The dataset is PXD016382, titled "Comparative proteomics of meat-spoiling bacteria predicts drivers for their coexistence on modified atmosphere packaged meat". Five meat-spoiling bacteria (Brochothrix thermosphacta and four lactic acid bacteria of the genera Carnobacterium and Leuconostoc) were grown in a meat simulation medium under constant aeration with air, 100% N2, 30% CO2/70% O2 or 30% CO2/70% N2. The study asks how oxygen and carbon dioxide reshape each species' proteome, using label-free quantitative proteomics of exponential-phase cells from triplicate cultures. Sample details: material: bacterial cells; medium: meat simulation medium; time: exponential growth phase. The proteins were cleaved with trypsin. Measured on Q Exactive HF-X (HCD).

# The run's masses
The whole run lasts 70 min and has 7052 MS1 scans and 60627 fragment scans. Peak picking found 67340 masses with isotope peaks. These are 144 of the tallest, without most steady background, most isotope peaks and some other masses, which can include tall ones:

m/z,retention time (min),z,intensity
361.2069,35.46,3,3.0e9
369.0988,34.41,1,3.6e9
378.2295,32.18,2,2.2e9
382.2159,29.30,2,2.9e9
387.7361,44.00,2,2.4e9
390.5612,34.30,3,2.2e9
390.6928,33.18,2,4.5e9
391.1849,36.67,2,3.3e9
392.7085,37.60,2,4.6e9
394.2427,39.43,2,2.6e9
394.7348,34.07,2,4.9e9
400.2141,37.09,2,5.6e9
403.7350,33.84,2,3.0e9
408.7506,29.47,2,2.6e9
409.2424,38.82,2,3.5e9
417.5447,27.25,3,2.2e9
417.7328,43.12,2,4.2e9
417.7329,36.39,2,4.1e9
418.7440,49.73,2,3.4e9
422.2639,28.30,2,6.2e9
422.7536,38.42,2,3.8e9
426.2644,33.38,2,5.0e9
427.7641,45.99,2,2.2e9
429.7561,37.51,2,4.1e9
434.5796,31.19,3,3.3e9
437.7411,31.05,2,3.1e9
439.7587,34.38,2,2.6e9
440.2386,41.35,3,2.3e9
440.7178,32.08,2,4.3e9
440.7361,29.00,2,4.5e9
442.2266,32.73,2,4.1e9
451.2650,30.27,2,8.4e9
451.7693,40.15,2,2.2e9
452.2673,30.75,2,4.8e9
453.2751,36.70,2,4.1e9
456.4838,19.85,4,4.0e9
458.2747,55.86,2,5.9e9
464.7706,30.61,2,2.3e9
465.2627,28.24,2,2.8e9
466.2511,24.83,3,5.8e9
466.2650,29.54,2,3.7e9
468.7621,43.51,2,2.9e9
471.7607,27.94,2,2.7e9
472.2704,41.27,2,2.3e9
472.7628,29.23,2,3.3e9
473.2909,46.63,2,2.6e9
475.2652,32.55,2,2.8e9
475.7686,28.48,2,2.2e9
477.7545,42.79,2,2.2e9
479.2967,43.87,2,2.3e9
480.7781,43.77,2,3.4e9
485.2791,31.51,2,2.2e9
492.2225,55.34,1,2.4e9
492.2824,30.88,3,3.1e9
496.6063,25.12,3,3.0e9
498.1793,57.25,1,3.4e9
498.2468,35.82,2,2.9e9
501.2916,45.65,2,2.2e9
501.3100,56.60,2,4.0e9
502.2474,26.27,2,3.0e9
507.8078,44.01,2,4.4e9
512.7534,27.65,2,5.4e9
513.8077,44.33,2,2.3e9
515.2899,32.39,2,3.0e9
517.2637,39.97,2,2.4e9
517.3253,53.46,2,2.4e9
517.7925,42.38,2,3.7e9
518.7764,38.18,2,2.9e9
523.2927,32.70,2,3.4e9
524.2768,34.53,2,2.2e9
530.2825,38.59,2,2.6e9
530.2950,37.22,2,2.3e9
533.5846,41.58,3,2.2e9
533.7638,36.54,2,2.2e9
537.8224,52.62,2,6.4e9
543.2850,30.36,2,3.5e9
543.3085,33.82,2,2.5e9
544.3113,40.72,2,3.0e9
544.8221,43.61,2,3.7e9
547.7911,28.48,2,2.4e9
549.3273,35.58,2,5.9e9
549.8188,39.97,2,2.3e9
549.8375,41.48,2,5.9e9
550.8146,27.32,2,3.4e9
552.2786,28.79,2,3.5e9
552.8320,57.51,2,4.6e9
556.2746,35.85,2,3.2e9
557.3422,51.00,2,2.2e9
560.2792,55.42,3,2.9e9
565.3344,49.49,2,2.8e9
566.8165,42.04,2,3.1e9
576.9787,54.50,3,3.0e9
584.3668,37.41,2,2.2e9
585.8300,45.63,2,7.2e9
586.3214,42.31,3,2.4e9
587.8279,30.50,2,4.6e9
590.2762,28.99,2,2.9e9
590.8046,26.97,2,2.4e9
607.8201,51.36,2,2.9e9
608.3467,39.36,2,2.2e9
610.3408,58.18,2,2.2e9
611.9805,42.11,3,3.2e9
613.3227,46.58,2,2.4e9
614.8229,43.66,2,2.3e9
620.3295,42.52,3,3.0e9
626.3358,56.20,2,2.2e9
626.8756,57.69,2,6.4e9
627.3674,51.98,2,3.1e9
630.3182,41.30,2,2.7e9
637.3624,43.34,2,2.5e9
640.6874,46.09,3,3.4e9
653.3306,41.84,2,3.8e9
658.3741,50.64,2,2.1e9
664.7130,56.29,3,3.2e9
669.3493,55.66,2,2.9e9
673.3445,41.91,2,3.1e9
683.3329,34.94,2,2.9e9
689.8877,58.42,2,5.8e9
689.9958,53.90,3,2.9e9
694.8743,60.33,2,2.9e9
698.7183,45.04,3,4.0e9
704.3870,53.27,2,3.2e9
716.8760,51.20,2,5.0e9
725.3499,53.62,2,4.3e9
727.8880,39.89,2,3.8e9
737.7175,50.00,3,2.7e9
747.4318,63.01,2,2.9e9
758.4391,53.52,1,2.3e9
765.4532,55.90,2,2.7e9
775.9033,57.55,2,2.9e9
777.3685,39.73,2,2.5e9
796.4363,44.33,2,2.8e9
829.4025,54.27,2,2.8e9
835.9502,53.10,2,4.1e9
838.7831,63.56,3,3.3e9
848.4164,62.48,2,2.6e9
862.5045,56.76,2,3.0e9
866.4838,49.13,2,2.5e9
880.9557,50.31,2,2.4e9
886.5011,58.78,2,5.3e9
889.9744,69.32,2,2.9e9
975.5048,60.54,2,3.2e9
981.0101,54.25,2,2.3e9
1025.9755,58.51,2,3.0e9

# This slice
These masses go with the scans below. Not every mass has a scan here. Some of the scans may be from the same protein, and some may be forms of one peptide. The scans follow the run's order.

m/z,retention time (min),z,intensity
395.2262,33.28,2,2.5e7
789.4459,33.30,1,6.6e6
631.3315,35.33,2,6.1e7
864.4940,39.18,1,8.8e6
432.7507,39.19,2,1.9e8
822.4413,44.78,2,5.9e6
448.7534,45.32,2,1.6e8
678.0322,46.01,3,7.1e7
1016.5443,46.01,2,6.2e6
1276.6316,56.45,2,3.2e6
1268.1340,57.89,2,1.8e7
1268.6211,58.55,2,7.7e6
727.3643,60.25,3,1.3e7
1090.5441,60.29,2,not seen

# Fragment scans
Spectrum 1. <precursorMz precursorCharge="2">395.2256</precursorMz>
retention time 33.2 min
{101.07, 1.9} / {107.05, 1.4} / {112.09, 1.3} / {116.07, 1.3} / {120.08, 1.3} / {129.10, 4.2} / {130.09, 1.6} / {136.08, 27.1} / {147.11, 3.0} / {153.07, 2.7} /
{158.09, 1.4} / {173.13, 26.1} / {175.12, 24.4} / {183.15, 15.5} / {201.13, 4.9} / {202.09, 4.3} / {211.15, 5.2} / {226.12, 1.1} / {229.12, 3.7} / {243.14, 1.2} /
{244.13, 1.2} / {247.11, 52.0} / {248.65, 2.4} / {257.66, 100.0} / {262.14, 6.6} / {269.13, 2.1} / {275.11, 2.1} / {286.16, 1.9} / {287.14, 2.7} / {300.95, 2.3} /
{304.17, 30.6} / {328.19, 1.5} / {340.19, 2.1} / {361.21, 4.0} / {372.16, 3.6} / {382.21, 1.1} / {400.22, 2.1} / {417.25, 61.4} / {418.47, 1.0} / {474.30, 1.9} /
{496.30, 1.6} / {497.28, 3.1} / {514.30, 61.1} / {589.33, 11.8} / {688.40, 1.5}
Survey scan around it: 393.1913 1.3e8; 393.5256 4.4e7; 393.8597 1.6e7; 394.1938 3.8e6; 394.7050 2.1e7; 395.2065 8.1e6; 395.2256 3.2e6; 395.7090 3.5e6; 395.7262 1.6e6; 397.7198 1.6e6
Suggested sequence: TVDLVDK, 90%
Assigned peaks:
147.11 → y1 +K
262.14 → y2 +D
361.21 → y3 +V
474.30 → y4 +L
589.33 → y5 +D
688.40 → y6 +V
201.13 → b2 +TV
129.10 → y1-H2O
130.09 → y1-NH3
244.13 → y2-H2O
173.13 → a2

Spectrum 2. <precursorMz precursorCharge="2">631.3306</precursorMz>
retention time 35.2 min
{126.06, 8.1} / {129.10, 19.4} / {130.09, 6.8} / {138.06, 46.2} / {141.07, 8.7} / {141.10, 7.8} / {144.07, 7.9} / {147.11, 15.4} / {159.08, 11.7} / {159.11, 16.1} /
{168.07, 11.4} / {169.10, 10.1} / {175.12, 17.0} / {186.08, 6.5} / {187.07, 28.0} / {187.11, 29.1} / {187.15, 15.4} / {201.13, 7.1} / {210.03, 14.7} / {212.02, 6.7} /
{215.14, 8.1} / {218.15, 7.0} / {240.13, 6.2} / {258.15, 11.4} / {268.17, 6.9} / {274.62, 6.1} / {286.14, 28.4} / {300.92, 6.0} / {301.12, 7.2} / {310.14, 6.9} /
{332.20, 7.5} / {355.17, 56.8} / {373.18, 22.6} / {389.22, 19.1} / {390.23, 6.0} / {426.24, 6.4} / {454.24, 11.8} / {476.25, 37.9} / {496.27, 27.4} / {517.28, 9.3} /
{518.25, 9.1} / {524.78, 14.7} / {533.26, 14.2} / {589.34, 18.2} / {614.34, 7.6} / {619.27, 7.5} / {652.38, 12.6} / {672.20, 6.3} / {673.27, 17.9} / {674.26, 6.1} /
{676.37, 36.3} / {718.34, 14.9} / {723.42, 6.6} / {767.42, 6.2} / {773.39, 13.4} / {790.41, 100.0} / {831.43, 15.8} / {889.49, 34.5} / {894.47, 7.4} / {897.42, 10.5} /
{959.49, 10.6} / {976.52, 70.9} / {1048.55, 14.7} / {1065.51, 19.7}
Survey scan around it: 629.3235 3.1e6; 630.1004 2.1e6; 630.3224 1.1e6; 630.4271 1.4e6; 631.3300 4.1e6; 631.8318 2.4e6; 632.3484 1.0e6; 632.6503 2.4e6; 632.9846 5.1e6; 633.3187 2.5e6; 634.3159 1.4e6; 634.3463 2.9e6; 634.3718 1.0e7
Suggested sequence: ADVSVNSLSGGQK, 99%
Assigned peaks:
147.11 → y1 +K
332.20 → y3 +GQ
389.22 → y4 +G
476.25 → y5 +S
589.34 → y6 +L
676.37 → y7 +S
790.41 → y8 +N
889.49 → y9 +V
976.52 → y10 +S
187.07 → b2 +AD
286.14 → b3 +V
373.18 → b4 +S
129.10 → y1-H2O
130.09 → y1-NH3
773.39 → y8-NH3
959.49 → y10-NH3
355.17 → b4-H2O
454.24 → b5-H2O
159.08 → a2
258.15 → a3
159.11 → int VS-CO
169.10 → int VS-H2O
187.11 → int VS
201.13 → int SL

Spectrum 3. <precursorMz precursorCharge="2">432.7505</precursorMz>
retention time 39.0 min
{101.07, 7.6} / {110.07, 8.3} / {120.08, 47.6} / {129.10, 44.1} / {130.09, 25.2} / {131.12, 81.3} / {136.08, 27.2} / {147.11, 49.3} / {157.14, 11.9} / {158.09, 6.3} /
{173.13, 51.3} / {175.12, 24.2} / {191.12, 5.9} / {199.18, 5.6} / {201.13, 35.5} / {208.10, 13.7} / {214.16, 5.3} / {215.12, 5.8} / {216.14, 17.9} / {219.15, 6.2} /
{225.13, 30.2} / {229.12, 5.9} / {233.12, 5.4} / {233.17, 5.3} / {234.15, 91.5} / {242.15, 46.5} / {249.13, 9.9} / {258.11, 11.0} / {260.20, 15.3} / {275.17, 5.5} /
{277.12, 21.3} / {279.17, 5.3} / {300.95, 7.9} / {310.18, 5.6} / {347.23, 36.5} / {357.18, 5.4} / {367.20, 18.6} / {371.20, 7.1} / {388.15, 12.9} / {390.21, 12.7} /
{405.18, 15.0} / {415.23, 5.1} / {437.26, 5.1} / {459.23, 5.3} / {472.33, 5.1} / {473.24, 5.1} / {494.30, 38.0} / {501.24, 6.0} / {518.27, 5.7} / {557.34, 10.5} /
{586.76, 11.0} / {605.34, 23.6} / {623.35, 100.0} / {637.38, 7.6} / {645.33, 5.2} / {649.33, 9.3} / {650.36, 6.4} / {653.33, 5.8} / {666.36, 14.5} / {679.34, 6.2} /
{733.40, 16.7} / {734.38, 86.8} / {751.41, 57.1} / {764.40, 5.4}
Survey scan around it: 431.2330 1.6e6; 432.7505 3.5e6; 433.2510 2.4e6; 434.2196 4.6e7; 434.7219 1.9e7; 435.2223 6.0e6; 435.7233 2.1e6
Suggested sequence: LQEFLSK, 99%
Assigned peaks:
147.11 → y1 +K
234.15 → y2 +S
347.23 → y3 +L
494.30 → y4 +F
623.35 → y5 +E
751.41 → y6 +Q
242.15 → b2 +LQ
371.20 → b3 +E
518.27 → b4 +F
129.10 → y1-H2O
130.09 → y1-NH3
216.14 → y2-H2O
605.34 → y5-H2O
733.40 → y6-H2O
734.38 → y6-NH3
367.20 → y6-H2O++
225.13 → b2-NH3
501.24 → b4-NH3
214.16 → a2
173.13 → int LS-CO
201.13 → int LS
249.13 → int EF-CO
258.11 → int QE
277.12 → int EF
390.21 → int EFL
405.18 → int QEF
101.07 → Q immonium
120.08 → F immonium

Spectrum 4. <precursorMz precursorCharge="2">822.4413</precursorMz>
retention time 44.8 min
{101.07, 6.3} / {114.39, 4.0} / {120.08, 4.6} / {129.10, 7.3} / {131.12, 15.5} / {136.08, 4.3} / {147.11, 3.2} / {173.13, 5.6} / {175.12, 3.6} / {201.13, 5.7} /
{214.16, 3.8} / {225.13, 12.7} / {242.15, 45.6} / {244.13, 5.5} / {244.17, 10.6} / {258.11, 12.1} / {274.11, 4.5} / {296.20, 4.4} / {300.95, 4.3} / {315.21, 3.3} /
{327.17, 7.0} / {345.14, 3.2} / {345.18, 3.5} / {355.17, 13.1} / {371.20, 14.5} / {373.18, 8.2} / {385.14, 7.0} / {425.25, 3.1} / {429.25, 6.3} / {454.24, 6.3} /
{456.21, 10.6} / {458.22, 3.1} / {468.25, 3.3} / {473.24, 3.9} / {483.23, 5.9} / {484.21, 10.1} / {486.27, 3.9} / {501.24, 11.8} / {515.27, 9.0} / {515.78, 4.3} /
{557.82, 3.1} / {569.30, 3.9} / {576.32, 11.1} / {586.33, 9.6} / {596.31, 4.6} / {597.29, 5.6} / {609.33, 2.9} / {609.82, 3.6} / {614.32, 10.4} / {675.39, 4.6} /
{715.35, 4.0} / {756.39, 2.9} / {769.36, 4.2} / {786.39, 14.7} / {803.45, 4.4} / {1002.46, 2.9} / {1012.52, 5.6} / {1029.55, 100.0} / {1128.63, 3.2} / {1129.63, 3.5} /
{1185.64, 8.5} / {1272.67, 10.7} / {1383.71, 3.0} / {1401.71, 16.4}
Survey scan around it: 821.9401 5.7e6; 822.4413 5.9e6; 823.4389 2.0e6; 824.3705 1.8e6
Suggested sequence: IQESGVPEQVFNAPK picked at isotope +1, 99%
Assigned peaks:
147.11 → y1 +K
244.17 → y2 +P
315.21 → y3 +A
429.25 → y4 +N
576.32 → y5 +F
675.39 → y6 +V
803.45 → y7 +Q
1029.55 → y9 +PE
1128.63 → y10 +V
1185.64 → y11 +G
1272.67 → y12 +S
1401.71 → y13 +E
242.15 → b2 +IQ
371.20 → b3 +E
458.22 → b4 +S
614.32 → b6 +GV
129.10 → y1-H2O
1012.52 → y9-NH3
1383.71 → y13-H2O
756.39 → y14-H2O++
225.13 → b2-NH3
596.31 → b6-H2O
597.29 → b6-NH3
214.16 → a2
586.33 → a6
244.13 → int SGV
258.11 → int QE
274.11 → int ESG
355.17 → int PEQ
373.18 → int ESGV
454.24 → int VPEQ
715.35 → int PEQVFN
101.07 → Q immonium
120.08 → F immonium
1129.63 → y10 iso1

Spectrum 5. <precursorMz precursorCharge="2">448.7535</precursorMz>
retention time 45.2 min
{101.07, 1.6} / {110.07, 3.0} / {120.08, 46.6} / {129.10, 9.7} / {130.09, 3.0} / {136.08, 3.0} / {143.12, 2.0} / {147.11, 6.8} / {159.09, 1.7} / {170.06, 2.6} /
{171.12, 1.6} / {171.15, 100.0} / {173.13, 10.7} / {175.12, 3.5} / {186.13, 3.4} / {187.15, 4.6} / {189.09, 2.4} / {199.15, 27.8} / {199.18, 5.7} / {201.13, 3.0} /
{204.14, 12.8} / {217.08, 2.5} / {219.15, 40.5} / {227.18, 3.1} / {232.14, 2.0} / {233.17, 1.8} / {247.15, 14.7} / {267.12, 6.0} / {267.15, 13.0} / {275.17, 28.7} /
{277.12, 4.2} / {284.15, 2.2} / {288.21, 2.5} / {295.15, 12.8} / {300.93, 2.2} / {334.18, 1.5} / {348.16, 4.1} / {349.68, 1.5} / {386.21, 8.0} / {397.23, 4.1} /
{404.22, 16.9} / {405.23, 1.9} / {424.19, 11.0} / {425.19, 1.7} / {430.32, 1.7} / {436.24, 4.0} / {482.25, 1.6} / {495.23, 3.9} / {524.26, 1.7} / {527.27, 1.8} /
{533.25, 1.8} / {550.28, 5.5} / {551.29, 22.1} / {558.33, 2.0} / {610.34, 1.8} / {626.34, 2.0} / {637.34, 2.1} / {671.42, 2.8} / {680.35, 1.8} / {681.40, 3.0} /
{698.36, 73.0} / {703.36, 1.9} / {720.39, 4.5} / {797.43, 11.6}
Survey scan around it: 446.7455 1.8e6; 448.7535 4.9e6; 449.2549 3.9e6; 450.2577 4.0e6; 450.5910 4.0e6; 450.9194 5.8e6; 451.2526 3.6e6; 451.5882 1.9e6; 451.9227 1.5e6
Suggested sequence: VVFFEAGK, 99%
Assigned peaks:
147.11 → y1 +K
204.14 → y2 +G
275.17 → y3 +A
404.22 → y4 +E
551.29 → y5 +F
698.36 → y6 +F
349.68 → y6++
797.43 → y7 +V
199.15 → b2 +VV
129.10 → y1-H2O
130.09 → y1-NH3
186.13 → y2-H2O
386.21 → y4-H2O
680.35 → y6-H2O
171.15 → a2
219.15 → int VF-CO
247.15 → int VF
267.15 → int FF-CO
277.12 → int FE
295.15 → int FF
348.16 → int FEA
424.19 → int FFE
495.23 → int FFEA
120.08 → F immonium

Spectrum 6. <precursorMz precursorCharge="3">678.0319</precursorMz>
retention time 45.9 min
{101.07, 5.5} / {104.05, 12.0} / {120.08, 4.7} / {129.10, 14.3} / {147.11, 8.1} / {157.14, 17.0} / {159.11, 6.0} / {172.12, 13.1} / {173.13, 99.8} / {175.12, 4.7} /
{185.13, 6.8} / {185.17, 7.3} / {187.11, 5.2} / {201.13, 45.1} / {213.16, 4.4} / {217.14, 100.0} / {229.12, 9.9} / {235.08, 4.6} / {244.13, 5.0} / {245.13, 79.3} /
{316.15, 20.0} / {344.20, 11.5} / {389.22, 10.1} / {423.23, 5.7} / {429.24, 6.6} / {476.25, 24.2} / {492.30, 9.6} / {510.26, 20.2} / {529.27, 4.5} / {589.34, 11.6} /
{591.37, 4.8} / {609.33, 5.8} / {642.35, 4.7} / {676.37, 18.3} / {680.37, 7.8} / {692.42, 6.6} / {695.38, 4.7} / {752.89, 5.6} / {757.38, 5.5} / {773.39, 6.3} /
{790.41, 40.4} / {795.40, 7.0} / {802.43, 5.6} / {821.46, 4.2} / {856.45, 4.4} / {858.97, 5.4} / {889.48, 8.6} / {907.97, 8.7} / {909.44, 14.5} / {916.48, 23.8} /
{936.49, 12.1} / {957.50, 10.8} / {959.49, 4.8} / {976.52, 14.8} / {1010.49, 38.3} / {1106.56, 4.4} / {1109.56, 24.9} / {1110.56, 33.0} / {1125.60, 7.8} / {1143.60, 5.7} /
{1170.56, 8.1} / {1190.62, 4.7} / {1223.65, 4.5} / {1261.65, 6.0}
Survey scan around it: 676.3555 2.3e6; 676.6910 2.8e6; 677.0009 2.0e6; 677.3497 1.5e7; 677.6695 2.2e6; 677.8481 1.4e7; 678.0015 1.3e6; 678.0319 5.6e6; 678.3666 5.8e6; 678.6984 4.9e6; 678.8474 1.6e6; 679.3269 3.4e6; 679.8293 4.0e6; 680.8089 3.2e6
Compared with scan 2, the neutral mass is about 770.43 Da heavier. Recurring here: scan 2's y1, y4, y5, y6, y7, y8, y9 and y10. Moved by the same mass: scan 2's b2 to 957.50 (b9 here), b4 to 1143.60 (b11 here).
Suggested sequence: TVDLVDKADVSVNSLSGGQK, 99%
Assigned peaks:
147.11 → y1 +K
389.22 → y4 +GGQ
476.25 → y5 +S
589.34 → y6 +L
676.37 → y7 +S
790.41 → y8 +N
889.48 → y9 +V
976.52 → y10 +S
1190.62 → y12 +DV
1261.65 → y13 +A
695.38 → y14++ +K
752.89 → y15++ +D
802.43 → y16++ +V
858.97 → y17++ +L
916.48 → y18++ +D
201.13 → b2 +TV
316.15 → b3 +D
429.24 → b4 +L
957.50 → b9
1143.60 → b11 +VS
129.10 → y1-H2O
773.39 → y8-NH3
959.49 → y10-NH3
907.97 → y18-NH3++
1125.60 → b11-H2O
173.13 → a2
159.11 → int VS-CO
185.17 → int LV-CO
187.11 → int VS
213.16 → int LV
229.12 → int DL
244.13 → int DK
101.07 → Q immonium
Likely also present: MLVTNDAVSFEK/2 at m/z 677.35, with b2 245.13, b3 344.20, y3 423.23, y4 510.26, y5 609.33, y6 680.37, y7 795.40, y8 909.44, y9 1010.49, y10 1109.56

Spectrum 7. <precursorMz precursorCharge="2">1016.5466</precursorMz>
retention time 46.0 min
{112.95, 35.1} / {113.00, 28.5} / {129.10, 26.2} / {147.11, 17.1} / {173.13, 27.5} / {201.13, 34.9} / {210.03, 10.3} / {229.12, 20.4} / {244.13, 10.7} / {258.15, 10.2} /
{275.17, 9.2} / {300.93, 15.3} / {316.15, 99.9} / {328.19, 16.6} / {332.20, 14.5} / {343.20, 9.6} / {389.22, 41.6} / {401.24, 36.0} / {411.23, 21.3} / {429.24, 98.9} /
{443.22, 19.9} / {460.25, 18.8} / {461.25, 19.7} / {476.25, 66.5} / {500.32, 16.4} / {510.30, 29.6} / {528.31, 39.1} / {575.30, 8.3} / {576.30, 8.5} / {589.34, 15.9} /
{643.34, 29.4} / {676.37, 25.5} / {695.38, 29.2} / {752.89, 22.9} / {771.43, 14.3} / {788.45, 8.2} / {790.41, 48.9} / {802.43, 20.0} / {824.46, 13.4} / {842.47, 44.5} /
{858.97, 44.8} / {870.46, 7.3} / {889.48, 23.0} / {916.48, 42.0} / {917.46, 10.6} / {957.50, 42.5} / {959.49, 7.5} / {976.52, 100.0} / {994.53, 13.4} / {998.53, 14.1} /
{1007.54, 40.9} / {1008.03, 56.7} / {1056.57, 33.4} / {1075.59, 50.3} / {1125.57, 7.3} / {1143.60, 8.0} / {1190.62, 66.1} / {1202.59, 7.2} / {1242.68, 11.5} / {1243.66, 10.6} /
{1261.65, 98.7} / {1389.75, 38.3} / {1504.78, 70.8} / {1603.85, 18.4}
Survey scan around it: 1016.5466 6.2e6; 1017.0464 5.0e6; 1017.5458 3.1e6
The same neutral mass as scan 6, at another charge and at about the same time. The peaks in common include scan 6's y10, y12, y13, y14++, y15++, y16++, y17++ and y18++.
Suggested sequence: TVDLVDKADVSVNSLSGGQK, 99%
Assigned peaks:
147.11 → y1 +K
275.17 → y2 +Q
332.20 → y3 +G
389.22 → y4 +G
476.25 → y5 +S
589.34 → y6 +L
676.37 → y7 +S
790.41 → y8 +N
889.48 → y9 +V
976.52 → y10 +S
1075.59 → y11 +V
1190.62 → y12 +D
1261.65 → y13 +A
1389.75 → y14 +K
695.38 → y14++
1504.78 → y15 +D
752.89 → y15++
1603.85 → y16 +V
802.43 → y16++
858.97 → y17++ +L
916.48 → y18++ +D
201.13 → b2 +TV
316.15 → b3 +D
429.24 → b4 +L
528.31 → b5 +V
643.34 → b6 +D
771.43 → b7 +K
842.47 → b8 +A
957.50 → b9 +D
1056.57 → b10 +V
1143.60 → b11 +S
1242.68 → b12 +V
129.10 → y1-H2O
258.15 → y2-NH3
959.49 → y10-NH3
411.23 → b4-H2O
510.30 → b5-H2O
824.46 → b8-H2O
870.46 → b18-H2O++
173.13 → a2
401.24 → a4
500.32 → a5
1007.54 → prec-H2O++
1008.03 → prec-NH3++
229.12 → int DL
244.13 → int DK
328.19 → int VDL
343.20 → int VDK
443.22 → int DLVD

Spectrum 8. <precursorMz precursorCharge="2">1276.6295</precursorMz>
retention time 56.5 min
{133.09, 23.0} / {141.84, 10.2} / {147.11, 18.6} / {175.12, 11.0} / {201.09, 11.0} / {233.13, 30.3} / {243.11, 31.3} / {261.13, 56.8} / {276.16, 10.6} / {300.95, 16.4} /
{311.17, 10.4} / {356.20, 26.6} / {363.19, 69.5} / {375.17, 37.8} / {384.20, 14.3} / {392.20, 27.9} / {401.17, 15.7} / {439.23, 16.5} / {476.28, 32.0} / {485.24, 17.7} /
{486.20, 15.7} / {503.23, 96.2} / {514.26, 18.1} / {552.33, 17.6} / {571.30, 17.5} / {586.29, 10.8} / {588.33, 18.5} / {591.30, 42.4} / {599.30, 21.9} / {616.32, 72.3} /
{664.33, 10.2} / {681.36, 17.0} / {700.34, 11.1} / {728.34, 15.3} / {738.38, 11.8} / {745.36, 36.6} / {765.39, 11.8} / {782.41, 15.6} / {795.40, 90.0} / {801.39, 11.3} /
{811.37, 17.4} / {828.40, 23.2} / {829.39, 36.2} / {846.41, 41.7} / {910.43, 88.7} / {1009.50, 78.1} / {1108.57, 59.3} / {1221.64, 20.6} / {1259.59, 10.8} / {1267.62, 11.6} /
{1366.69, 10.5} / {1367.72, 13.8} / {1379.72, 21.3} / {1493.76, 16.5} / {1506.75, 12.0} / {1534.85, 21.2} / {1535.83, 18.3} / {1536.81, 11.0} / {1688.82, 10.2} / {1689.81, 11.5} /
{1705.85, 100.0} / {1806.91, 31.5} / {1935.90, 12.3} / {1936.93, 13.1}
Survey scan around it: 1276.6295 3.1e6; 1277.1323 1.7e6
Suggested sequence: M[Oxidation]LNQLETPDNGTIVVDGFDISEK picked at isotope +1, 99%
Assigned peaks:
147.11 → y1 +K
276.16 → y2 +E
363.19 → y3 +S
476.28 → y4 +I
591.30 → y5 +D
738.38 → y6 +F
795.40 → y7 +G
910.43 → y8 +D
1009.50 → y9 +V
1108.57 → y10 +V
1221.64 → y11 +I
1379.72 → y13 +GT
1493.76 → y14 +N
1705.85 → y16 +PD
1806.91 → y17 +T
261.13 → b2 +M[Oxidation]L
375.17 → b3 +N
503.23 → b4 +Q
616.32 → b5 +L
745.36 → b6 +E
846.41 → b7 +T
681.36 → y13-H2O++
1688.82 → y16-NH3
311.17 → b3-CH4SO
439.23 → b4-CH4SO
599.30 → b5-NH3
728.34 → b6-NH3
782.41 → b7-CH4SO
828.40 → b7-H2O
829.39 → b7-NH3
233.13 → a2
1267.62 → prec-NH3++
243.11 → int NQ
356.20 → int LNQ
485.24 → int NQLE
1689.81 → y16-NH3 iso1

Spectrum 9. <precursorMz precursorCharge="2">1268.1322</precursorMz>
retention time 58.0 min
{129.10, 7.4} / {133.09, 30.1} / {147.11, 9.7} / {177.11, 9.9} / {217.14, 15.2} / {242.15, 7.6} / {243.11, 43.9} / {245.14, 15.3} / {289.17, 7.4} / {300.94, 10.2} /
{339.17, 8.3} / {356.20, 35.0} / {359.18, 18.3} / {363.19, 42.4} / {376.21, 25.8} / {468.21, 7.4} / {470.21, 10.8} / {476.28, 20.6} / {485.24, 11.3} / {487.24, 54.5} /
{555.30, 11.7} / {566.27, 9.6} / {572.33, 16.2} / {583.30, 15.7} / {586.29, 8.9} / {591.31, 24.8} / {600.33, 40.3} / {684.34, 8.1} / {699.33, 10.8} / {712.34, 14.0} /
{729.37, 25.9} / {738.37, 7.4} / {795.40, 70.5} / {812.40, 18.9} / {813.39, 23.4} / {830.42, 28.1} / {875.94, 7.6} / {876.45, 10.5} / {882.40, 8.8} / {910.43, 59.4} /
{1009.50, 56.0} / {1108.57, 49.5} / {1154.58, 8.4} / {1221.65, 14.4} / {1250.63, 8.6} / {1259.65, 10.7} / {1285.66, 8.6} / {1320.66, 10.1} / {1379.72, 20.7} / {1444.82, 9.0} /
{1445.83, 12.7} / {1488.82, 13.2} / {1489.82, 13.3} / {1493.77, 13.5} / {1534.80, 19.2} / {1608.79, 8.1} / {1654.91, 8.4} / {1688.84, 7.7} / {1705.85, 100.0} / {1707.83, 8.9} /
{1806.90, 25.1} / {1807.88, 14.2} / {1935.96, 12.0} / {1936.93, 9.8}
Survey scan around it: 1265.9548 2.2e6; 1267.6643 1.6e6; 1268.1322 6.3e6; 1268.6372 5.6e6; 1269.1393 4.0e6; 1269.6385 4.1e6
Suggested sequence: MLNQLETPDNGTIVVDGFDISEK, 99%
Assigned peaks:
147.11 → y1 +K
363.19 → y3 +SE
476.28 → y4 +I
591.31 → y5 +D
738.37 → y6 +F
795.40 → y7 +G
910.43 → y8 +D
1009.50 → y9 +V
1108.57 → y10 +V
1221.65 → y11 +I
1379.72 → y13 +GT
1493.77 → y14 +N
1608.79 → y15 +D
1705.85 → y16 +P
1806.90 → y17 +T
245.14 → b2 +ML
359.18 → b3 +N
487.24 → b4 +Q
600.33 → b5 +L
729.37 → b6 +E
830.42 → b7 +T
129.10 → y1-H2O
470.21 → b4-NH3
583.30 → b5-NH3
712.34 → b6-NH3
812.40 → b7-H2O
813.39 → b7-NH3
217.14 → a2
572.33 → a5
242.15 → int QL
243.11 → int NQ
356.20 → int LNQ
485.24 → int NQLE

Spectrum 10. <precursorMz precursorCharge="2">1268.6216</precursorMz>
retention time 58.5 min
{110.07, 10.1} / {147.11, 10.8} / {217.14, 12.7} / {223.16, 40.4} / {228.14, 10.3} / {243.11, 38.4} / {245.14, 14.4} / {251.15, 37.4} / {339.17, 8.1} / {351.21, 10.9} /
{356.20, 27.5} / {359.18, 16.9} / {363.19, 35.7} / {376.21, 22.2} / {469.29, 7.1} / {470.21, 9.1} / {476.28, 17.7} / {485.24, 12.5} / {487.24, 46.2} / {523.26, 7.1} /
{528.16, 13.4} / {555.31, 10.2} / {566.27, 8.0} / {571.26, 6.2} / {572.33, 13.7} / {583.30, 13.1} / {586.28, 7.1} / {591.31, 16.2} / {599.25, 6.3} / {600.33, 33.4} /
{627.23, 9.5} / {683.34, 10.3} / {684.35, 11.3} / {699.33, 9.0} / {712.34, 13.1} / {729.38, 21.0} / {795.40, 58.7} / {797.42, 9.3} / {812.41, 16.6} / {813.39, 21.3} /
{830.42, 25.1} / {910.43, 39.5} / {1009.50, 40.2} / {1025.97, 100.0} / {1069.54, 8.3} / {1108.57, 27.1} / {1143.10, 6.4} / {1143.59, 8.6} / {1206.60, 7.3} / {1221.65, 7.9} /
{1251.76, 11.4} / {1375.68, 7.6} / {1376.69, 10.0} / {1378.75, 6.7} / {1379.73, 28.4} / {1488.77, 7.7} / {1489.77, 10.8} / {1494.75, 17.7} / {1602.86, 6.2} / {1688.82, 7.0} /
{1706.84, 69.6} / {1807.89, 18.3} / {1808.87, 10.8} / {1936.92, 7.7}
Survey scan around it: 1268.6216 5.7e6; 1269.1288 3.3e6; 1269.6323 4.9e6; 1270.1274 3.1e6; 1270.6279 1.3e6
Compared with scan 9, this peptide measures about 0.98 Da heavier. The peaks in common include that scan's y4, y5, y7, y8, y9, y10, y11 and y13. Shifted by that mass: scan 9's y14 to 1494.75, y16 to 1706.84, y17 to 1807.89.
Suggested sequence: MLNQLETPDN[Deamidated]GTIVVDGFDISEK, 99%
Assigned peaks:
147.11 → y1 +K
363.19 → y3 +SE
476.28 → y4 +I
591.31 → y5 +D
795.40 → y7 +GF
910.43 → y8 +D
1009.50 → y9 +V
1108.57 → y10 +V
1221.65 → y11 +I
1379.73 → y13 +GT
1494.75 → y14 +N[Deamidated]
1706.84 → y16 +PD
1807.89 → y17 +T
1936.92 → y18 +E
245.14 → b2 +ML
359.18 → b3 +N
487.24 → b4 +Q
600.33 → b5 +L
729.38 → b6 +E
830.42 → b7 +T
1688.82 → y16-H2O
470.21 → b4-NH3
583.30 → b5-NH3
712.34 → b6-NH3
812.41 → b7-H2O
813.39 → b7-NH3
217.14 → a2
572.33 → a5
228.14 → int LN
243.11 → int NQ
356.20 → int LNQ
485.24 → int NQLE

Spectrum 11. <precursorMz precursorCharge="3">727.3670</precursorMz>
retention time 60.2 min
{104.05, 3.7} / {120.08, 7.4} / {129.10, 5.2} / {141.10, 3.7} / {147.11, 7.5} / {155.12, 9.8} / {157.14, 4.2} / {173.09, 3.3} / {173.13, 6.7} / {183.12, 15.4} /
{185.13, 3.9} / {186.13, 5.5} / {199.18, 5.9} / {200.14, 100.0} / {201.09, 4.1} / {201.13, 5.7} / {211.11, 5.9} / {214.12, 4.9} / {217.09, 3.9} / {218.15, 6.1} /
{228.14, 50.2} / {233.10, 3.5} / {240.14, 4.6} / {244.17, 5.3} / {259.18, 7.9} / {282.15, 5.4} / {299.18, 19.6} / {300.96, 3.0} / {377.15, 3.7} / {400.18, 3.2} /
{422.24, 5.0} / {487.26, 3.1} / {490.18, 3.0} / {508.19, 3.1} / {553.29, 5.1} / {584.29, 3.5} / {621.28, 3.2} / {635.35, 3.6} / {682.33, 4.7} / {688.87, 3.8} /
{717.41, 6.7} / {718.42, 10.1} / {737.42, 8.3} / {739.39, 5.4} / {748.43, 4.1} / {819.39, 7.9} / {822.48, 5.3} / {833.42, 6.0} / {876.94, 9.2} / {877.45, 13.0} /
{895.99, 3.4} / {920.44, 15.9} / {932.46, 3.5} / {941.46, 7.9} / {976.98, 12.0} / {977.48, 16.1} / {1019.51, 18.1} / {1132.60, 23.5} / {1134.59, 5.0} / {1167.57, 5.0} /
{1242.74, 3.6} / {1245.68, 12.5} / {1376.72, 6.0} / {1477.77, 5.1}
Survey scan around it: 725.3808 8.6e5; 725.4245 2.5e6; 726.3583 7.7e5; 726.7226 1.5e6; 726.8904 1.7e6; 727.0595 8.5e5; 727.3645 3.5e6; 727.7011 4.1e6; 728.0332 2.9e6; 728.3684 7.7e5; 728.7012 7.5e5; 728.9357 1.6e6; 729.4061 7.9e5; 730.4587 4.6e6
Suggested sequence: NLAESGMTMIIVTHEMGFAK, 99%
Assigned peaks:
147.11 → y1 +K
218.15 → y2 +A
183.12 → y3++ +F
422.24 → y4 +G
553.29 → y5 +M
682.33 → y6 +E
819.39 → y7 +H
920.44 → y8 +T
1019.51 → y9 +V
1132.60 → y10 +I
1245.68 → y11 +I
1376.72 → y12 +M
688.87 → y12++
1477.77 → y13 +T
739.39 → y13++
833.42 → y15++ +GM
876.94 → y16++ +S
941.46 → y17++ +E
976.98 → y18++ +A
228.14 → b2 +NL
299.18 → b3 +A
129.10 → y1-H2O
201.13 → y2-NH3
932.46 → y17-H2O++
211.11 → b2-NH3
282.15 → b3-NH3
200.14 → a2
157.14 → int LA-CO
173.09 → int AE-CO
185.13 → int LA
201.09 → int AE
217.09 → int ES
233.10 → int MT
377.15 → int SGMT
104.05 → M immonium
120.08 → F immonium
877.45 → y16++ iso1
977.48 → y18++ iso1

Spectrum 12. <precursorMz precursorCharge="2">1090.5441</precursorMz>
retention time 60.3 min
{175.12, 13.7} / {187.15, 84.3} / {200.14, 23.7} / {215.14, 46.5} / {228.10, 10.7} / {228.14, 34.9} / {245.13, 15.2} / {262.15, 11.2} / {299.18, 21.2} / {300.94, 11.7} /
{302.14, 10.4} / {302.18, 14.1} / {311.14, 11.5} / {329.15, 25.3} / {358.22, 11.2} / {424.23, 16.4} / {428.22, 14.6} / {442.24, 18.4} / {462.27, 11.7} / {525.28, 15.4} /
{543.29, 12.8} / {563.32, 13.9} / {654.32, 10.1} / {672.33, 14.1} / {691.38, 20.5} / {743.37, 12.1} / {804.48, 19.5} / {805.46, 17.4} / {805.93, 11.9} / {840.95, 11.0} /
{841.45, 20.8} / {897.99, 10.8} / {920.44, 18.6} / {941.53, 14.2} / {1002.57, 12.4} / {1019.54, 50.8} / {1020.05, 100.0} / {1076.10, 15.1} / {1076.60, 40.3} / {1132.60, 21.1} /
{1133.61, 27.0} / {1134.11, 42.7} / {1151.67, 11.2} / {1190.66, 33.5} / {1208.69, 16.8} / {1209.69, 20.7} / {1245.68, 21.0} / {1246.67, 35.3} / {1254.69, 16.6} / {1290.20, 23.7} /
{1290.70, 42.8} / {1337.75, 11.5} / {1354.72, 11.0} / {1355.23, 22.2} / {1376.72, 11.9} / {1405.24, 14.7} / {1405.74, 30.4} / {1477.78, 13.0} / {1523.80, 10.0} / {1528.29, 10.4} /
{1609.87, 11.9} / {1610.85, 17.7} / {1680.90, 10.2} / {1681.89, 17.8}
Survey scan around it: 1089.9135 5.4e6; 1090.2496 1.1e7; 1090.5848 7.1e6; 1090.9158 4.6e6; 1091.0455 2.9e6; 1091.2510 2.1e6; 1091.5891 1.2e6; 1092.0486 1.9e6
Same neutral mass as scan 11, in a different charge state and at about the same time. Shared peaks include that scan's b2, b3, y8, y10, y11, y12 and y13.
Suggested sequence: NLAESGMTMIIVTHEMGFAK, 90%
Assigned peaks:
920.44 → y8
1132.60 → y10 +IV
1245.68 → y11 +I
1376.72 → y12 +M
1477.78 → y13 +T
228.14 → b2 +NL
299.18 → b3 +A
428.22 → b4 +E
200.14 → a2

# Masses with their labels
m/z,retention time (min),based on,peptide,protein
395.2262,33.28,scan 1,TVDLVDK,Amino acid ABC transporter ATP-binding protein (A0AB35FY04)
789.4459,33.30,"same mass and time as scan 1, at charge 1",TVDLVDK,Amino acid ABC transporter ATP-binding protein (A0AB35FY04)
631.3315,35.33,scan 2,ADVSVNSLSGGQK,Amino acid ABC transporter ATP-binding protein (A0AB35FY04)
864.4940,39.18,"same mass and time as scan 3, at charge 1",LQEFLSK,Amino acid ABC transporter ATP-binding protein (A0AB35FY04)
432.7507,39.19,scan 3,LQEFLSK,Amino acid ABC transporter ATP-binding protein (A0AB35FY04)
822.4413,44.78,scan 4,IQESGVPEQVFNAPK picked at isotope +1,Amino acid ABC transporter ATP-binding protein (A0AB35FY04)
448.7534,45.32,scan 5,VVFFEAGK,Amino acid ABC transporter ATP-binding protein (A0AB35FY04)
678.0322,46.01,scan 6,TVDLVDKADVSVNSLSGGQK,Amino acid ABC transporter ATP-binding protein (A0AB35FY04)
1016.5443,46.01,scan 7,TVDLVDKADVSVNSLSGGQK,Amino acid ABC transporter ATP-binding protein (A0AB35FY04)
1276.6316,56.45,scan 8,M[Oxidation]LNQLETPDNGTIVVDGFDISEK picked at isotope +1,Amino acid ABC transporter ATP-binding protein (A0AB35FY04)
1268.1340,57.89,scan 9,MLNQLETPDNGTIVVDGFDISEK,Amino acid ABC transporter ATP-binding protein (A0AB35FY04)
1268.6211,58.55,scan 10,MLNQLETPDN[Deamidated]GTIVVDGFDISEK,Amino acid ABC transporter ATP-binding protein (A0AB35FY04)
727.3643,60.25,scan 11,NLAESGMTMIIVTHEMGFAK,Amino acid ABC transporter ATP-binding protein (A0AB35FY04)
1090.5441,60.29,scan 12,NLAESGMTMIIVTHEMGFAK,Amino acid ABC transporter ATP-binding protein (A0AB35FY04)

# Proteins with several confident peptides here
- Scans 1, 2, 3, 4, 5, 6, 7, 8, 9, 10, 11 and 12: 8 peptides of Amino acid ABC transporter ATP-binding protein (KII88_01915, A0AB35FY04). These scans cover residues 54-76, 131-150, 189-208, 214-236 and 240-246 of its 250 residues.